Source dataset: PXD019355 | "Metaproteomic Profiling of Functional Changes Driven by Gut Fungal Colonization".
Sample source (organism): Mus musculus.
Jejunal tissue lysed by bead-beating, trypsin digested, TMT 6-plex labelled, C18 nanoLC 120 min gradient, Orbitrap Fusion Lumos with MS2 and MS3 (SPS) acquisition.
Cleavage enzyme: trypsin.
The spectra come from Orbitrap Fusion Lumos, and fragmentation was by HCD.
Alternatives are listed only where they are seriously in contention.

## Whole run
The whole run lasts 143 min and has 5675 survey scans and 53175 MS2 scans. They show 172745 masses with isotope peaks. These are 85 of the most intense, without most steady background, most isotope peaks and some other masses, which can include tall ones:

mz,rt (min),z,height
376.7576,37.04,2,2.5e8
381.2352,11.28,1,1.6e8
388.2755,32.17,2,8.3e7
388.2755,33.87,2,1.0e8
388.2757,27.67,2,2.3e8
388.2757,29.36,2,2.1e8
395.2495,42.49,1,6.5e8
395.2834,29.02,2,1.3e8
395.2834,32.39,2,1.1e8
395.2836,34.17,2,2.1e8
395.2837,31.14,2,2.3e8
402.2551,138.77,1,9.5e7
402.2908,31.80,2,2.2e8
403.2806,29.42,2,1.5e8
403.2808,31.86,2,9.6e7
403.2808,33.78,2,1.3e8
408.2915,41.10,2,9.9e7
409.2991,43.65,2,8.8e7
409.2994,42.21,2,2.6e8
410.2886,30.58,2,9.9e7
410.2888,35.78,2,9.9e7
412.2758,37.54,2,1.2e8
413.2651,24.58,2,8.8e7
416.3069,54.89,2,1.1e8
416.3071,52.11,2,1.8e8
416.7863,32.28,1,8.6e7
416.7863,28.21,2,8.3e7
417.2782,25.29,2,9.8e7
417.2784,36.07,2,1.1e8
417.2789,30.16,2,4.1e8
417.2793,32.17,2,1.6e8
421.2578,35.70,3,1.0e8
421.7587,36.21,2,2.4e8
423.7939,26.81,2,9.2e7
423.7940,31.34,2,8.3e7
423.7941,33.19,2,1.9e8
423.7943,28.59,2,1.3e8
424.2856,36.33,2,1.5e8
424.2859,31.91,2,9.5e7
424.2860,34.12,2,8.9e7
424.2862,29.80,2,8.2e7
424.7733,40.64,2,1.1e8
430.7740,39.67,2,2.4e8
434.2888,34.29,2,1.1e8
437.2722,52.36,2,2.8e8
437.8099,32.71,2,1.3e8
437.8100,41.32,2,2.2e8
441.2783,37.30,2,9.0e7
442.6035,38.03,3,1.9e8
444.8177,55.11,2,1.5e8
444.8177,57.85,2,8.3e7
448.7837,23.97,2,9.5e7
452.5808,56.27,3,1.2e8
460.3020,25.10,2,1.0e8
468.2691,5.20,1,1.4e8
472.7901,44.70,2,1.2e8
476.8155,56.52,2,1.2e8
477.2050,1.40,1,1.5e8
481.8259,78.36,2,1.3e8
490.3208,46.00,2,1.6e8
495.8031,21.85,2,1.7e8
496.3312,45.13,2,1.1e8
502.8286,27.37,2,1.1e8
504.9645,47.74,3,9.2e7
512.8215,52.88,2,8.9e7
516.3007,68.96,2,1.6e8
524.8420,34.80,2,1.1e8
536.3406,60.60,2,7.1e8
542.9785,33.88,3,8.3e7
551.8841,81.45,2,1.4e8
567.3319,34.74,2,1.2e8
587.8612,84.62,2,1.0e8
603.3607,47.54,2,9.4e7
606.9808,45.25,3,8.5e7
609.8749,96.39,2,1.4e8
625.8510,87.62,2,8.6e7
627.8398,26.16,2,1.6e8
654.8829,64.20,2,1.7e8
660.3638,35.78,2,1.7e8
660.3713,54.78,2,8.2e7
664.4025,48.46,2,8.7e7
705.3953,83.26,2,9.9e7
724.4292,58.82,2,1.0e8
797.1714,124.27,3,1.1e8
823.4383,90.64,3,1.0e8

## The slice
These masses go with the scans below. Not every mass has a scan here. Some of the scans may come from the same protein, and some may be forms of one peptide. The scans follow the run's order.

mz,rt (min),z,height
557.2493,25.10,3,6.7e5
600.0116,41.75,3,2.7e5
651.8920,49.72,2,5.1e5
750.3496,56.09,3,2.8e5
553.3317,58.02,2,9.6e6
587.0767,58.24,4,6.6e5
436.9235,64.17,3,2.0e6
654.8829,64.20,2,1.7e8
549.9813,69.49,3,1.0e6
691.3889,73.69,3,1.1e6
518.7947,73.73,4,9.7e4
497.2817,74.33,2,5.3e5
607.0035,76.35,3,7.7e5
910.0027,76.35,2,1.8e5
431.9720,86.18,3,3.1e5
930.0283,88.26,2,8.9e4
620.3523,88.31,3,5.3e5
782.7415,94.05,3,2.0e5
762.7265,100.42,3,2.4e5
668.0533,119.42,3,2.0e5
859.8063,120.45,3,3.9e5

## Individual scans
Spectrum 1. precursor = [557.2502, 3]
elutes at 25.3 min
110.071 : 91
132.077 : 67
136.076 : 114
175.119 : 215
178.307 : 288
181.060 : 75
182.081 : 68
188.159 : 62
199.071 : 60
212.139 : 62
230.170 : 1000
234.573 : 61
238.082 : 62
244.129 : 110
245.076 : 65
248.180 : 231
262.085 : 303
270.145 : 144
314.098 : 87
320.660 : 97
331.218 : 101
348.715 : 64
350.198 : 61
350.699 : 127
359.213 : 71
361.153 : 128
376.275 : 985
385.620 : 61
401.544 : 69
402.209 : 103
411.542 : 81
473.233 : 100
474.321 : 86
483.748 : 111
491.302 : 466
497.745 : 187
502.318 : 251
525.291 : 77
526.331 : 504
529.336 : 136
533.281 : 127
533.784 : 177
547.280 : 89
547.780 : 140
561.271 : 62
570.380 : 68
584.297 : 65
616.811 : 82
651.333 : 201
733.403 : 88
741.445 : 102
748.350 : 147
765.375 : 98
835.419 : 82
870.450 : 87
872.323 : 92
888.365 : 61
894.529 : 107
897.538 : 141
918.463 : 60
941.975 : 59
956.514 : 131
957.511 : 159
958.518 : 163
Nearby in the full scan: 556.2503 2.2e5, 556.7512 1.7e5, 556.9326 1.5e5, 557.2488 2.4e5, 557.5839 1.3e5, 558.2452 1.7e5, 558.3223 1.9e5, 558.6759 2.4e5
Possible sequences: no reliable match

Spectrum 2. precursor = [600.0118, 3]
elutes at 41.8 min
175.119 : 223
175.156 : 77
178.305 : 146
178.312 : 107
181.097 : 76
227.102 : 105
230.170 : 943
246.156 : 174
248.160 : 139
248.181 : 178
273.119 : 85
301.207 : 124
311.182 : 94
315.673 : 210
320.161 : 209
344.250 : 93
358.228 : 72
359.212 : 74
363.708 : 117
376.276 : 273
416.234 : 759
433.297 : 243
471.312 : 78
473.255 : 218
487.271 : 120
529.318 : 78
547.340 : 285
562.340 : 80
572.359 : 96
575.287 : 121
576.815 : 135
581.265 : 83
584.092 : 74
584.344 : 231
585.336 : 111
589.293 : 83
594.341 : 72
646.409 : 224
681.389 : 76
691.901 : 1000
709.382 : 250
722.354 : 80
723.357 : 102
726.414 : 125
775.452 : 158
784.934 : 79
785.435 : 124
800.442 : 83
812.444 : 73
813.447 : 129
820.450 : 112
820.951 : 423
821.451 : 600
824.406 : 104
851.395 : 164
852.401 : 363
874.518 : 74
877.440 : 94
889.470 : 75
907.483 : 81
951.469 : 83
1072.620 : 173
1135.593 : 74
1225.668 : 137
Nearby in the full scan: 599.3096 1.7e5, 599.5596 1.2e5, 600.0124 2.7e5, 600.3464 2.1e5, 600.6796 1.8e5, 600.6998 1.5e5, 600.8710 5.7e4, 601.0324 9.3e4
Possible sequences:
#1 (tmt)-ADGPRPTVEVNGK(tmt) (99%)
Protein: Glutathione reductase, mitochondrial (Gsr, P47791)
Peaks accounted for:
230.170  cleaved tag
301.207  b1
311.182  int GPR
363.708  b5²⁺
376.276  y1
416.234  b2
433.297  y2
473.255  b3
547.340  y3
576.815  b9²⁺
594.341  precursor-NH3³⁺
646.409  y4
691.901  y11²⁺
709.382  b5-NH3
726.414  b5
775.452  y5
874.518  y6
907.483  b7-NH3
1072.620  y8
1135.593  b9-NH3

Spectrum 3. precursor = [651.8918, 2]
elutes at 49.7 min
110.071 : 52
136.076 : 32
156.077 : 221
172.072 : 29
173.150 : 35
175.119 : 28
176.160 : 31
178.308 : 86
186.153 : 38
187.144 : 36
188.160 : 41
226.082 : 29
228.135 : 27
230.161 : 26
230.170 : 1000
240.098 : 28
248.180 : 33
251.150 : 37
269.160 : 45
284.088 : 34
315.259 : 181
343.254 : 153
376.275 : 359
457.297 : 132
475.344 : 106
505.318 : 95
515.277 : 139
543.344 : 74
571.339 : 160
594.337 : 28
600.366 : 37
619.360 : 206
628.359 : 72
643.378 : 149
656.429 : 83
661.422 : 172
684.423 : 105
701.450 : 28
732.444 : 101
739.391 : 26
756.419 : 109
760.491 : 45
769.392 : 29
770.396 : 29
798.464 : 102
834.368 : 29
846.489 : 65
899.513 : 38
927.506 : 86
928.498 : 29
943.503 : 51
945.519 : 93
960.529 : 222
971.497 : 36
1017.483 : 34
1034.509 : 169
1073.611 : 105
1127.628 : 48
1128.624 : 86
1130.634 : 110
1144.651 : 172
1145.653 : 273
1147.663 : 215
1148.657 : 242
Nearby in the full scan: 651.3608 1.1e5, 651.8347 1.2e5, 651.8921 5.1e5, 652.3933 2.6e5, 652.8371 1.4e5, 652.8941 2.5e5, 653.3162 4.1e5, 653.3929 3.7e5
Possible sequences:
#1 (tmt)-INNLNEK(tmt) (90%)
#2 (tmt)-LNNLNEK(tmt) (10%)
Protein: U1 small nuclear ribonucleoprotein A (Snrpa, Q62189)
Fragments explained for the leading candidate:
230.170  cleaved tag
315.259  a1
343.254  b1
376.275  y1
457.297  b2
505.318  y2
543.344  a3
571.339  b3
619.360  y3
643.378  precursor-NH3²⁺
656.429  a4
684.423  b4
732.444  y4
798.464  b5
846.489  y5
899.513  a6
927.506  b6
943.503  y6-NH3
960.529  y6

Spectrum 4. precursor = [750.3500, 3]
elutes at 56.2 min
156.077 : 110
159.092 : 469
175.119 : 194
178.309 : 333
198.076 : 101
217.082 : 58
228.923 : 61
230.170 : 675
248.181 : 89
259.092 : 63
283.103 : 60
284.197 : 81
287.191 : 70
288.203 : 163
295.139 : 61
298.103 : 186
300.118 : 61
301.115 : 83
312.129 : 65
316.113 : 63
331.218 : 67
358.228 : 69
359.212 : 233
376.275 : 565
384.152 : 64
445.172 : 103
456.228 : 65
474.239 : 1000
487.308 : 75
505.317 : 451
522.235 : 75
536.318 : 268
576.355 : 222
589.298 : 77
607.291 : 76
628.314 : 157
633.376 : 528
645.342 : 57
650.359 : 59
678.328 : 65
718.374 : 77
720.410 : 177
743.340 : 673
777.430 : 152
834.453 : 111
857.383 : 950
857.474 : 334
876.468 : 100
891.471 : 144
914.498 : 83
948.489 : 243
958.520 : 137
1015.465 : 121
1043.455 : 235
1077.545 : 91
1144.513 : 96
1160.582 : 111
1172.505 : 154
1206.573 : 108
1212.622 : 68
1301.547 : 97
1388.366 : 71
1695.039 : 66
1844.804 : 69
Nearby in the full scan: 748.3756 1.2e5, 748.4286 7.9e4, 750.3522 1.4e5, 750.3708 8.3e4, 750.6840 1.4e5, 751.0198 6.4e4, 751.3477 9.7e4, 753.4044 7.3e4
Possible sequences:
#1 (tmt)-EDPGDNWEEGGGGSGAEK(tmt) (99%)
Protein: Protein CDV3 (Cdv3, Q4VAA2)
Peaks accounted for:
159.092  imm. W
230.170  cleaved tag
259.092  int EE
298.103  int EEG-H2O
301.115  int EGGG
316.113  int EEG
331.218  a1
359.212  b1
376.275  y1
384.152  int PGDN
445.172  int WEE
456.228  b2-H2O
474.239  b2
487.308  y2-H2O
505.317  y2
576.355  y3
628.314  b4
633.376  y4
720.410  y5
743.340  b5
777.430  y6
834.453  y7
857.383  b6
891.471  y8
948.489  y9
1015.465  a7
1043.455  b7
1077.545  y10
1144.513  a8
1172.505  b8
1206.573  y11
1301.547  b9

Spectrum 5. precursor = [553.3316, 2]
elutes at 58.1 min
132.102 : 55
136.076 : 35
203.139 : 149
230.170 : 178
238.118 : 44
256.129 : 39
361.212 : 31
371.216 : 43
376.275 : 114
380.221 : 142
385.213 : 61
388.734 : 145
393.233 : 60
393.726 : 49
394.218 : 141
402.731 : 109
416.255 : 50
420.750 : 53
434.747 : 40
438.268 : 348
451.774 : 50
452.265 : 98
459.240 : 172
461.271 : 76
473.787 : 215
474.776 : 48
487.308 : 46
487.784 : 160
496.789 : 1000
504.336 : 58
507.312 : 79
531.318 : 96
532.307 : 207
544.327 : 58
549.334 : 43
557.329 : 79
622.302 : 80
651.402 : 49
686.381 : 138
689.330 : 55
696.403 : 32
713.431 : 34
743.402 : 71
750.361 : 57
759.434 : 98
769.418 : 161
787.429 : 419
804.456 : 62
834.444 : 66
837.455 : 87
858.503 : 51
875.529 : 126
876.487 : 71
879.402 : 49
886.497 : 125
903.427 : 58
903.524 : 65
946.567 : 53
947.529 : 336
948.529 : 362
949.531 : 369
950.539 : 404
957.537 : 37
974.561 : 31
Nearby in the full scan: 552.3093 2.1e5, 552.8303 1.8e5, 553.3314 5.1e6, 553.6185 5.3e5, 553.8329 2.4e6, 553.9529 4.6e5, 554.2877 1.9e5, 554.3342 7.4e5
Possible sequences:
#1 (tmt)-YRPGTVAL (95%)
Protein: Histone H3.3 (H3-3a, P84244) (or a close relative)
Peaks accounted for:
132.102  y1
136.076  imm. Y
203.139  y2
230.170  cleaved tag
238.118  int PGT-H2O
256.129  int PGT
393.233  b1
393.726  b5-H2O²⁺
394.218  b5-NH3²⁺
402.731  b5²⁺
452.265  b6²⁺
487.784  b7²⁺
531.318  b2-H2O
532.307  b2-NH3
544.327  precursor-H2O²⁺
549.334  b2
557.329  y6
686.381  b4-NH3
696.403  y7-NH3
713.431  y7
787.429  b5-NH3
804.456  b5
875.529  a6
886.497  b6-NH3
903.524  b6
946.567  a7
957.537  b7-NH3
974.561  b7

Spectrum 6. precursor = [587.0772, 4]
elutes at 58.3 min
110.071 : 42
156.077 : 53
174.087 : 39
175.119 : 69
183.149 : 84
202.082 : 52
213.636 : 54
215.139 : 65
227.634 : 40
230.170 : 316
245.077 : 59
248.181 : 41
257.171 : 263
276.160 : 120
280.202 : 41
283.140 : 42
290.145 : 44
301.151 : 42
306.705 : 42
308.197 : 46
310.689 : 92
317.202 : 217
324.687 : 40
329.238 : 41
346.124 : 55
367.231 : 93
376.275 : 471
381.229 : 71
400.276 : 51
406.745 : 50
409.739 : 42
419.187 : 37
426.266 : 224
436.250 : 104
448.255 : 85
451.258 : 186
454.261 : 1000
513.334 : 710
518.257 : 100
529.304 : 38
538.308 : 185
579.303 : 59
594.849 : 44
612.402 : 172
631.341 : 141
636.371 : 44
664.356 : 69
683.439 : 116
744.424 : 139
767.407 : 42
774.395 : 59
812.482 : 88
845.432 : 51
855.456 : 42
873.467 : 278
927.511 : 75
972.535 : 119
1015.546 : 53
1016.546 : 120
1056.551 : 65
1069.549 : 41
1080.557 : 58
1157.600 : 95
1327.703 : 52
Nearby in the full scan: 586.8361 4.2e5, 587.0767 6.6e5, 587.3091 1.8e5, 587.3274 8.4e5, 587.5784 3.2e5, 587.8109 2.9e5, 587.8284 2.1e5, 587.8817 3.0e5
Possible sequences:
#1 (tmt)-SHPPIGTVGLTEDEAVHK(tmt) (99%)
Protein: Glutathione reductase, mitochondrial (Gsr, P47791)
Peaks accounted for:
110.071  imm. H
215.139  int LT
227.634  b2²⁺
230.170  cleaved tag
245.077  int ED
257.171  y2²⁺
276.160  b3²⁺
306.705  y3²⁺
308.197  int PPI
317.202  b1
324.687  b4²⁺
346.124  int TED
376.275  y1
381.229  b5²⁺
406.745  y5²⁺
409.739  b6²⁺
426.266  a2
436.250  b2-H2O
451.258  b7-H2O²⁺
454.261  b2
513.334  y2
529.304  b9-H2O²⁺
538.308  b9²⁺
579.303  y8²⁺
594.849  b10²⁺
612.402  y3
636.371  b11-H2O²⁺
664.356  y10²⁺
683.439  y4
767.407  b13²⁺
812.482  y5
927.511  y6
1056.551  y7
1157.600  y8
1327.703  y10

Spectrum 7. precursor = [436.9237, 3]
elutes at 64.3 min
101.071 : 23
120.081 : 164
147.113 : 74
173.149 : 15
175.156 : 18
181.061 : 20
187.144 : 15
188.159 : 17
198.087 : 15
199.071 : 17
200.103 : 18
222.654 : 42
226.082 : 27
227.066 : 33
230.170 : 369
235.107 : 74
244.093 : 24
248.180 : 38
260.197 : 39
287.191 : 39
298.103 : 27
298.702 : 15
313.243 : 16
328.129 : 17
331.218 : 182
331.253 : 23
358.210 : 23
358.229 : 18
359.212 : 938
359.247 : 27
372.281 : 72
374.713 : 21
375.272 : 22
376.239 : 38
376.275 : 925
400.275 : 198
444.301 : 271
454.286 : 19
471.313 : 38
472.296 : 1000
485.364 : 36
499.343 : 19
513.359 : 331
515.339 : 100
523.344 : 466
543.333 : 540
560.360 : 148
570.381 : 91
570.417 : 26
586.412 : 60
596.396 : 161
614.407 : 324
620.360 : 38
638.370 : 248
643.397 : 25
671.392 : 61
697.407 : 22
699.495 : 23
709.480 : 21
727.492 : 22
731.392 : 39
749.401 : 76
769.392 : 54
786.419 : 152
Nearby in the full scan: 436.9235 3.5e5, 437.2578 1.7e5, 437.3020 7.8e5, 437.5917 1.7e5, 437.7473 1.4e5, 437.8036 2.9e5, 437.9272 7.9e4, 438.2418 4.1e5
Possible sequences:
#1 (tmt)-EIAQDFK(tmt) (99%)
Protein: Histone H3.3 (H3-3a, P84244) (or a close relative)
Peaks accounted for:
101.071  imm. Q
120.081  imm. F
200.103  int AQ
230.170  cleaved tag
244.093  int QD
331.218  a1
359.212  b1
359.247  y1-NH3
374.713  y4-H2O²⁺
376.275  y1
444.301  a2
454.286  b2-H2O
472.296  b2
515.339  a3
523.344  y2
543.333  b3
620.360  y3-H2O
638.370  y3
643.397  a4
671.392  b4
749.401  y4-NH3
769.392  b5-NH3
786.419  b5

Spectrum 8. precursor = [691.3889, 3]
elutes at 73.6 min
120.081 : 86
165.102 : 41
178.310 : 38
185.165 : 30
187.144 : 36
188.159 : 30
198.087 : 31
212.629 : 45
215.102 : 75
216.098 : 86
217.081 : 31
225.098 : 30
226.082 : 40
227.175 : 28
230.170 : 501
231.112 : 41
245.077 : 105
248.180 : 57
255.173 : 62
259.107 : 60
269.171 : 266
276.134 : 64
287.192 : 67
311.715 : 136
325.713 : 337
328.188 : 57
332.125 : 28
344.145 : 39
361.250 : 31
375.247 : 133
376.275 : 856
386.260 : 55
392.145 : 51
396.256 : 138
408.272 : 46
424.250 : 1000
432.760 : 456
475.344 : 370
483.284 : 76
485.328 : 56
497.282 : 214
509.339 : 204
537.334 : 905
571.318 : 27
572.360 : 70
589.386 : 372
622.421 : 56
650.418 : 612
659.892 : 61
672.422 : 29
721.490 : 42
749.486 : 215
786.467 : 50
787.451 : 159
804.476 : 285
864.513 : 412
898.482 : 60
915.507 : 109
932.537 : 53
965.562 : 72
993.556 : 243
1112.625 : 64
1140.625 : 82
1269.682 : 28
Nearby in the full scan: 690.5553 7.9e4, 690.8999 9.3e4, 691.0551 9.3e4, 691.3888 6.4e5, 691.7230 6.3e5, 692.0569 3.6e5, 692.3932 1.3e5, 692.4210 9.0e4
Possible sequences:
#1 (tmt)-GHILVDEFQNTNVK(tmt) (99%)
Protein: Glutathione reductase, mitochondrial (Gsr, P47791)
Peaks accounted for:
120.081  imm. F
198.087  int NT-H2O
212.629  b2²⁺
215.102  int VD
216.098  int NT
217.081  int DE-CO
227.175  int IL
230.170  cleaved tag
245.077  int DE
269.171  b3²⁺
276.134  int FQ
287.192  b1
325.713  b4²⁺
328.188  int LVD
344.145  int VDE
375.247  b5²⁺
376.275  y1
392.145  int DEF
396.256  a2
424.250  b2
432.760  b6²⁺
475.344  y2
497.282  b7²⁺
509.339  a3
537.334  b3
572.360  y3-NH3
589.386  y3
622.421  a4
650.418  b4
672.422  y4-H2O
721.490  a5
749.486  b5
786.467  y5-H2O
787.451  y5-NH3
804.476  y5
864.513  b6
915.507  y6-NH3
932.537  y6
965.562  a7
993.556  b7
1112.625  a8
1140.625  b8

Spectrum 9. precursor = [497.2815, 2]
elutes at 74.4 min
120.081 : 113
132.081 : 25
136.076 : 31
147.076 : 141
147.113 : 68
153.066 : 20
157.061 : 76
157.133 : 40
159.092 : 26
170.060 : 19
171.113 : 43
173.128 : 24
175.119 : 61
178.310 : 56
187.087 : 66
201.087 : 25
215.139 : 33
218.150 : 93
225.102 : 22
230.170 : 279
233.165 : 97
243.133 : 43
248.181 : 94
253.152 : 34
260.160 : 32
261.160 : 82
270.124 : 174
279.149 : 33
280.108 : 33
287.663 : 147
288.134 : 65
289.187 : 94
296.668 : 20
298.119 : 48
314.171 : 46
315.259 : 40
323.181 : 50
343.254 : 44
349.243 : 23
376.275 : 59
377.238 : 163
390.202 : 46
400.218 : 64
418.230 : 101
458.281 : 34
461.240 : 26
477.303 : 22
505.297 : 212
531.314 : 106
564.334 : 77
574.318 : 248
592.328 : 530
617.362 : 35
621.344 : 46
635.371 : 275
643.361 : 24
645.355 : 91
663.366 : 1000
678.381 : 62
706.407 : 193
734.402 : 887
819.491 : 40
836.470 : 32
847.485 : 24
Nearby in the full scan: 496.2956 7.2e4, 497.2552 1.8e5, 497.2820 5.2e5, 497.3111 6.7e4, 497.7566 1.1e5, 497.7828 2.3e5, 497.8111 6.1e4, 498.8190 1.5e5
Possible sequences:
#1 (tmt)-FQSAAIGA (99%)
Protein: Histone H3.3 (H3-3a, P84244) (or a close relative)
Peaks accounted for:
120.081  imm. F
147.076  y2
171.113  int IG
230.170  cleaved tag
260.160  y3
349.243  a1
377.238  b1
477.303  a2
505.297  b2
564.334  a3
574.318  b3-H2O
592.328  b3
635.371  a4
645.355  b4-H2O
663.366  b4
706.407  a5
734.402  b5
819.491  a6
847.485  b6

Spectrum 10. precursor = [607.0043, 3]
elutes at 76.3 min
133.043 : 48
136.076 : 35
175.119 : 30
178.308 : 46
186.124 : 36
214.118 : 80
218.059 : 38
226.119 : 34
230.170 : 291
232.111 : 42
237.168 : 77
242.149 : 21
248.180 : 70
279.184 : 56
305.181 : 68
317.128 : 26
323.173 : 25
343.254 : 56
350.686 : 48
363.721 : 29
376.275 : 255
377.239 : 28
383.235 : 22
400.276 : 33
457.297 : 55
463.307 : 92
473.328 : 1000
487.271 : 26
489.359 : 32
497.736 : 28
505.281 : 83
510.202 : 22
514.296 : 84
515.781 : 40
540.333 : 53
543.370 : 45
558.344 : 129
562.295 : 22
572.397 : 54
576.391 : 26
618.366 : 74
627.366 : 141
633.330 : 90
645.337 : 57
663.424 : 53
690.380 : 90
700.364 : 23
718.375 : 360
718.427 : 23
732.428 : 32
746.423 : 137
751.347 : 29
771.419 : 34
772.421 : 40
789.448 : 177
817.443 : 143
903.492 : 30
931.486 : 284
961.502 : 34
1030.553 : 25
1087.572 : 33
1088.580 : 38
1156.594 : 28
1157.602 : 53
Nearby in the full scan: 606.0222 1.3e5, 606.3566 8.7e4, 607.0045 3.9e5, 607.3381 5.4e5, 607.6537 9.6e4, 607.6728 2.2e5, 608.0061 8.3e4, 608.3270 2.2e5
Possible sequences:
#1 (tmt)-LGGTC(cam)VNVGC(cam)VPK(tmt) (99%)
Protein: Glutathione reductase, mitochondrial (Gsr, P47791)
Peaks accounted for:
133.043  imm. C(cam)
186.124  int VN-CO
214.118  int VN
218.059  int GC(cam)
230.170  cleaved tag
237.168  y2²⁺
317.128  int VGC(cam)
343.254  b1
376.275  y1
400.276  b2
457.297  b3
473.328  y2
540.333  b4-H2O
558.344  b4
572.397  y3
690.380  a5
700.364  b5-H2O
718.375  b5
732.428  y4
772.421  y5-NH3
789.448  y5
817.443  b6
903.492  a7
931.486  b7
1030.553  b8
1087.572  b9
1088.580  b9 isotope

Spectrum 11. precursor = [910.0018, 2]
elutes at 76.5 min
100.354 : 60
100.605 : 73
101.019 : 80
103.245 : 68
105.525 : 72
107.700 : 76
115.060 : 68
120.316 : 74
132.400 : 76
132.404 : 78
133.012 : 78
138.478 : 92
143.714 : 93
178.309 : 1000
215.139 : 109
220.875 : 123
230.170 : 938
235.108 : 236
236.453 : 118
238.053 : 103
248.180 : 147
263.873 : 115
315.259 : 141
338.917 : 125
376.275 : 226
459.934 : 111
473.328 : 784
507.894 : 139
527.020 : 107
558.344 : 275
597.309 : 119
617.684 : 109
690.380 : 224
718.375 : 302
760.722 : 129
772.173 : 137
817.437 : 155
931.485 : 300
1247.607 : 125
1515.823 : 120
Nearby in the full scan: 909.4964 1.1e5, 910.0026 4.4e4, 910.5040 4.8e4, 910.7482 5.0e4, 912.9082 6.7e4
Same neutral mass as scan 10, in a different charge state and at about the same time. Recurring here: that scan's b4, b5, b6, b7, y1 and y2.
Possible sequences:
#1 (tmt)-LGGTC(cam)VNVGC(cam)VPK(tmt) (99%)
Protein: Glutathione reductase, mitochondrial (Gsr, P47791)
Peaks accounted for:
230.170  cleaved tag
315.259  a1
376.275  y1
473.328  y2
558.344  b4
690.380  a5
718.375  b5
817.437  b6
931.485  b7
1247.607  b10

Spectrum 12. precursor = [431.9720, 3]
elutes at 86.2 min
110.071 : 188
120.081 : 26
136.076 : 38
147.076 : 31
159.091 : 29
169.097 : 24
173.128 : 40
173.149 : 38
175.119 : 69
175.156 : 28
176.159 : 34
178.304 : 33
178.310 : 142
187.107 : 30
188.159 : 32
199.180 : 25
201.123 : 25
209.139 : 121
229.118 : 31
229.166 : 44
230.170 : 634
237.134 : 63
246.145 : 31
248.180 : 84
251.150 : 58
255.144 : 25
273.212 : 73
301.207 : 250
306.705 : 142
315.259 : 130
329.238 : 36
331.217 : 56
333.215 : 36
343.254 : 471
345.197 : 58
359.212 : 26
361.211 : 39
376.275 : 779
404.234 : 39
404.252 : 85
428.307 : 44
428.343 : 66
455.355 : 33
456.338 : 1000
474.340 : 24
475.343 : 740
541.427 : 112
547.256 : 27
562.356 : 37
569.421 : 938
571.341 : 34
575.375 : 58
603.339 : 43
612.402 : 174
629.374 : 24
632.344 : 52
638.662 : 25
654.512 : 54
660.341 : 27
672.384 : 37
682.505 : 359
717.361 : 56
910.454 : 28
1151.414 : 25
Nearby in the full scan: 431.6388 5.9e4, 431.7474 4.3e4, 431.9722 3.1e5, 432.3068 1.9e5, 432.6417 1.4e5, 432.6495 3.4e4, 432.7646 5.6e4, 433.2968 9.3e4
Possible sequences:
#1 (tmt)-LLLLHVK(tmt) (95%)
Protein: 1-acyl-sn-glycerol-3-phosphate acyltransferase (Agpat1, A0A0R4J263)
Peaks accounted for:
110.071  imm. H
209.139  int HV-CO
230.170  cleaved tag
237.134  int HV
251.150  int LH
306.705  y3²⁺
315.259  a1
343.254  b1
376.275  y1
428.343  a2
456.338  b2
475.343  y2
541.427  a3
569.421  b3
612.402  y3
654.512  a4
682.505  b4

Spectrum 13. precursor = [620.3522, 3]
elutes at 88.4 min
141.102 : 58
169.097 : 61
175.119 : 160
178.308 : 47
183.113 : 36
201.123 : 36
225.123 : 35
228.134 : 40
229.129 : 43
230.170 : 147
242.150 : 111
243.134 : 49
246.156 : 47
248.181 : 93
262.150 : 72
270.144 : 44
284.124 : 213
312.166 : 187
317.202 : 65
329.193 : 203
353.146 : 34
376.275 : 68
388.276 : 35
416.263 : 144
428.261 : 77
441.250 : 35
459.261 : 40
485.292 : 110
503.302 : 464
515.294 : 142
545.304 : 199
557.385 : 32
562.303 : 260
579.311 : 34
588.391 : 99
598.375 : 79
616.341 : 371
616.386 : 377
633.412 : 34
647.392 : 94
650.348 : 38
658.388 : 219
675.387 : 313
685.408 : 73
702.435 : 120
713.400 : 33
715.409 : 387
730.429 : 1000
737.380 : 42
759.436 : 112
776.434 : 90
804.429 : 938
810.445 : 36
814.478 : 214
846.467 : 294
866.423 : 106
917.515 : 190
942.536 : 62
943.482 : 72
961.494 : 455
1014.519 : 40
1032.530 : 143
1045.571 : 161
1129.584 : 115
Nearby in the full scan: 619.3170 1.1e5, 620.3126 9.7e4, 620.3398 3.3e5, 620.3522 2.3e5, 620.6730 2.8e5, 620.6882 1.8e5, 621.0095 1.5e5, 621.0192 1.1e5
Possible sequences:
#1 (tmt)-TSSGLELQVVTSVPGR (98%)
Protein: Glutathione reductase, mitochondrial (Gsr, P47791)
Peaks accounted for:
175.119  y1
230.170  cleaved tag
312.166  y3-NH3
329.193  y3
428.261  y4
515.294  y5
562.303  b4
616.341  y6
647.392  a5
675.387  b5
715.409  y7
776.434  a6
804.429  b6
814.478  y8
917.515  b7
942.536  y9
1045.571  b8

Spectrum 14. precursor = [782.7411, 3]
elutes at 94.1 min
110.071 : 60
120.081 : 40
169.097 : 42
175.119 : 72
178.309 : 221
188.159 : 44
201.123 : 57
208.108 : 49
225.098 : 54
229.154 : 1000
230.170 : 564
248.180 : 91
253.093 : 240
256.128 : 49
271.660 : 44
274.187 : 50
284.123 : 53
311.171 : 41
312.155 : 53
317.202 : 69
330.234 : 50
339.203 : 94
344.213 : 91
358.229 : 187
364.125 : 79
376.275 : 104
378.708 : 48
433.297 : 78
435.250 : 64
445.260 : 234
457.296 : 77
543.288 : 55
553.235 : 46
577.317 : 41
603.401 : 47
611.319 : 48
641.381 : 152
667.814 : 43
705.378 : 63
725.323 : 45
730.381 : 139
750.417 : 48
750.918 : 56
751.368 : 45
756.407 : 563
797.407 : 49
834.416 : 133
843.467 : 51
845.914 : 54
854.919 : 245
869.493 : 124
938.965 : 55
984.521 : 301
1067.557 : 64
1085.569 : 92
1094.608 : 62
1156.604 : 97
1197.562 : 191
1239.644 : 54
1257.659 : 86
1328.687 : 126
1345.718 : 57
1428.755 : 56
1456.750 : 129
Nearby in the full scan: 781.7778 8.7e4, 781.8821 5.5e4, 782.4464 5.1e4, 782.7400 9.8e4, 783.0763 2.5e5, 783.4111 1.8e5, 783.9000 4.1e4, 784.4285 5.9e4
Possible sequences:
#1 (tmt)-QSPVDIDTATAQHDPALQPL (99%)
Protein: Carbonic anhydrase 2 (Ca2, P00920)
Peaks accounted for:
110.071  imm. H
169.097  int PA
225.098  int HD-CO
229.154  y2
230.170  cleaved tag
253.093  int HD
284.123  int DPA
312.155  int PVD
330.234  a1
339.203  y3-H2O
358.229  b1
445.260  b2
641.381  b4
756.407  b5
797.407  b13²⁺
845.914  b14-H2O²⁺
854.919  b14²⁺
869.493  b6
938.965  b16²⁺
984.521  b7
1067.557  b8-H2O
1085.569  b8
1156.604  b9
1239.644  b10-H2O
1257.659  b10
1328.687  b11
1428.755  a12
1456.750  b12

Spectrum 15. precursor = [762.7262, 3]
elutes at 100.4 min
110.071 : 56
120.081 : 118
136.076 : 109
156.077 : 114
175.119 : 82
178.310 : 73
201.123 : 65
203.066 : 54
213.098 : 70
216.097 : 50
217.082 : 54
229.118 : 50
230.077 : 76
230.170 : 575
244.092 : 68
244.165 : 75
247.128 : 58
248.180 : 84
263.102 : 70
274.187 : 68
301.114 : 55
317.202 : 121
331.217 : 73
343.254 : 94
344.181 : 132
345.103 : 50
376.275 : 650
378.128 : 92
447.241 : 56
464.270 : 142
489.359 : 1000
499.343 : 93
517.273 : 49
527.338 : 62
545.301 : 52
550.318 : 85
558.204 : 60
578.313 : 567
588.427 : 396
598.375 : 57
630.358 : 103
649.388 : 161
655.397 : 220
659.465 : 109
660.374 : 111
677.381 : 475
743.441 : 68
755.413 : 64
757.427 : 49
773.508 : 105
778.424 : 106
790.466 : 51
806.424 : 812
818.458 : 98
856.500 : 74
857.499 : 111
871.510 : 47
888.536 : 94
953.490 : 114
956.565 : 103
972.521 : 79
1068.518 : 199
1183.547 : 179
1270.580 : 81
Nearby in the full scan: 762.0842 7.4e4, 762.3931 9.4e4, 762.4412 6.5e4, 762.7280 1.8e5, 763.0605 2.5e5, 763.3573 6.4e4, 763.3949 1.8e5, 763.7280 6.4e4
Possible sequences:
#1 (tmt)-SFNVEFDDSQDNAVLK(tmt) (99%)
Protein: Carbonic anhydrase 2 (Ca2, P00920)
Peaks accounted for:
120.081  imm. F
201.123  int VE-CO
203.066  int DS
216.097  int SQ
229.118  int VE
230.077  int DN
230.170  cleaved tag
244.092  int QD
263.102  int FD
301.114  int DNA
317.202  b1
376.275  y1
378.128  int FDD
464.270  b2
489.359  y2
550.318  a3
578.313  b3
588.427  y3
649.388  a4
659.465  y4
677.381  b4
773.508  y5
778.424  a5
806.424  b5
871.510  y6-NH3
888.536  y6
953.490  b6
1068.518  b7
1183.547  b8
1270.580  b9

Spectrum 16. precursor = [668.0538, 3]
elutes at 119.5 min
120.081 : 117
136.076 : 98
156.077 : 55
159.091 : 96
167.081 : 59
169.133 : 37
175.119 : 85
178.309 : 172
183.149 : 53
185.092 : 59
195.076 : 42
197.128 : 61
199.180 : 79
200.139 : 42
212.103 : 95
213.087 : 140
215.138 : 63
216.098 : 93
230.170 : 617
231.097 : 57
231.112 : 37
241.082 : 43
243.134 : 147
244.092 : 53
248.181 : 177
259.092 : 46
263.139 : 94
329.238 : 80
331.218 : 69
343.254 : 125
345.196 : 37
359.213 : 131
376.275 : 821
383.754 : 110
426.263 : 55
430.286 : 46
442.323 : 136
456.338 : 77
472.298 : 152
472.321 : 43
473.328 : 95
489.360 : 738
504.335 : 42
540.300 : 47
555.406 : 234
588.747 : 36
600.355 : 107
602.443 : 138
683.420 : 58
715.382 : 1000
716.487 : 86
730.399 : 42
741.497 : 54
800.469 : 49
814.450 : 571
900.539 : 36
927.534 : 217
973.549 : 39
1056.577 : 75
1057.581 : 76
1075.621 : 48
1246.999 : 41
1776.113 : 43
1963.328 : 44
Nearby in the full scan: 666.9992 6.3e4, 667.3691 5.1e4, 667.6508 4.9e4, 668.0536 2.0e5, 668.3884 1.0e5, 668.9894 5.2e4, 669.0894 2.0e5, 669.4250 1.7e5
Possible sequences:
#1 (tmt)-ELQDVLEETNILK(tmt) (99%)
Protein: Lon protease homolog, mitochondrial (Lonp1, Q8CGK3)
Peaks accounted for:
213.087  int ET-H2O
215.138  int LE-CO
216.098  int TN
230.170  cleaved tag
231.097  int ET
241.082  int EE-H2O
243.134  int LE
244.092  int QD
259.092  int EE
331.218  a1
359.213  b1
376.275  y1
472.298  b2
489.360  y2
600.355  b3
602.443  y3
715.382  b4
716.487  y4
814.450  b5
927.534  b6
1056.577  b7
1057.581  b7 isotope
1075.621  y7

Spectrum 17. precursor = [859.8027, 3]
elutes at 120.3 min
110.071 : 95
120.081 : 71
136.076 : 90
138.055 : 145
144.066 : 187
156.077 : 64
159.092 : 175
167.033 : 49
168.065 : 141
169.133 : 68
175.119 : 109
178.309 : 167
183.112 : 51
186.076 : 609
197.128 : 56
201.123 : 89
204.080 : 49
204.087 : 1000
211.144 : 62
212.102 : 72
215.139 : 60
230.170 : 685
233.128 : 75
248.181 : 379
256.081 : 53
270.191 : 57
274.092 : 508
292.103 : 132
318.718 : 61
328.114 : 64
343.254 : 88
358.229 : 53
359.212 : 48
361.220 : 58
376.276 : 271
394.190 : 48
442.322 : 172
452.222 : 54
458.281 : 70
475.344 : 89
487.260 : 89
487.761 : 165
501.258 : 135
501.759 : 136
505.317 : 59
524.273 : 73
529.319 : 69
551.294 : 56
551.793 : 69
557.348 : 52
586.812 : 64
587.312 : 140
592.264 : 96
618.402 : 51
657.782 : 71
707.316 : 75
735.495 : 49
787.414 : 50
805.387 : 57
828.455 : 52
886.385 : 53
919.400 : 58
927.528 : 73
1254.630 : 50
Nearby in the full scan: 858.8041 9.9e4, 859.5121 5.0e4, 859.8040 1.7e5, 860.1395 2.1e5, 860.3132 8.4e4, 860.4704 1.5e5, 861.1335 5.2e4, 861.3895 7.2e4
Possible sequences:
#1 (tmt)-VLPPVSTEGLTPDDVPALADSVR (80%)
#2 another sequence or form (20%)
Protein: 1-acyl-sn-glycerol-3-phosphate acyltransferase (Agpat1, A0A0R4J263), if the peptide is right
Peaks accounted for:
175.119  y1
230.170  cleaved tag
361.220  y3
442.322  b2
735.495  b5
828.455  y8
927.528  y9
1254.630  y12

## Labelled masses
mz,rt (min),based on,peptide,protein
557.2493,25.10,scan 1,not assigned,-
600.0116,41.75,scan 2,(tmt)-ADGPRPTVEVNGK(tmt),Gsr
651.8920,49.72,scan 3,(tmt)-INNLNEK(tmt),Snrpa
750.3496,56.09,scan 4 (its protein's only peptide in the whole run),(tmt)-EDPGDNWEEGGGGSGAEK(tmt),Cdv3 (rests on one peptide)
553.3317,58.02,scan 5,(tmt)-YRPGTVAL,H3-3a (or a close relative)
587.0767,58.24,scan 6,(tmt)-SHPPIGTVGLTEDEAVHK(tmt),Gsr
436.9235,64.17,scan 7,(tmt)-EIAQDFK(tmt),H3-3a (or a close relative)
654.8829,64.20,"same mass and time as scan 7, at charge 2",(tmt)-EIAQDFK(tmt),H3-3a (or a close relative)
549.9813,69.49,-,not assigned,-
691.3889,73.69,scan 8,(tmt)-GHILVDEFQNTNVK(tmt),Gsr
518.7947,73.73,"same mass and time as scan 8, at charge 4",(tmt)-GHILVDEFQNTNVK(tmt),Gsr
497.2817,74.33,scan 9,(tmt)-FQSAAIGA,H3-3a (or a close relative)
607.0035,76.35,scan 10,(tmt)-LGGTC(cam)VNVGC(cam)VPK(tmt),Gsr
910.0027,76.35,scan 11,(tmt)-LGGTC(cam)VNVGC(cam)VPK(tmt),Gsr
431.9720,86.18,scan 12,(tmt)-LLLLHVK(tmt),Agpat1
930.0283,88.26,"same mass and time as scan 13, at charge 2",(tmt)-TSSGLELQVVTSVPGR,Gsr
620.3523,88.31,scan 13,(tmt)-TSSGLELQVVTSVPGR,Gsr
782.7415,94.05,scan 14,(tmt)-QSPVDIDTATAQHDPALQPL,Ca2
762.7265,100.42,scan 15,(tmt)-SFNVEFDDSQDNAVLK(tmt),Ca2
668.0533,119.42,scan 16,(tmt)-ELQDVLEETNILK(tmt),Lonp1
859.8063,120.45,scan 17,(tmt)-VLPPVSTEGLTPDDVPALADSVR (uncertain),"Agpat1, if the peptide is right"

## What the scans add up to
- Scans 2, 6, 8, 10, 11 and 13: 5 peptides of Glutathione reductase, mitochondrial (Gsr, P47791). These scans cover residues 76-88, 155-167, 279-294, 333-346 and 395-412 of its 500 residues.
- Scans 5, 7 and 9: 3 peptides of Histone H3.3 (H3-3a, P84244). These scans cover residues 42-49, 74-80 and 85-92 of its 136 residues. Each could also come from a close relative.
- Scans 14 and 15: 2 peptides of Carbonic anhydrase 2 (Ca2, P00920). These scans cover residues 28-47 and 65-80 of its 260 residues.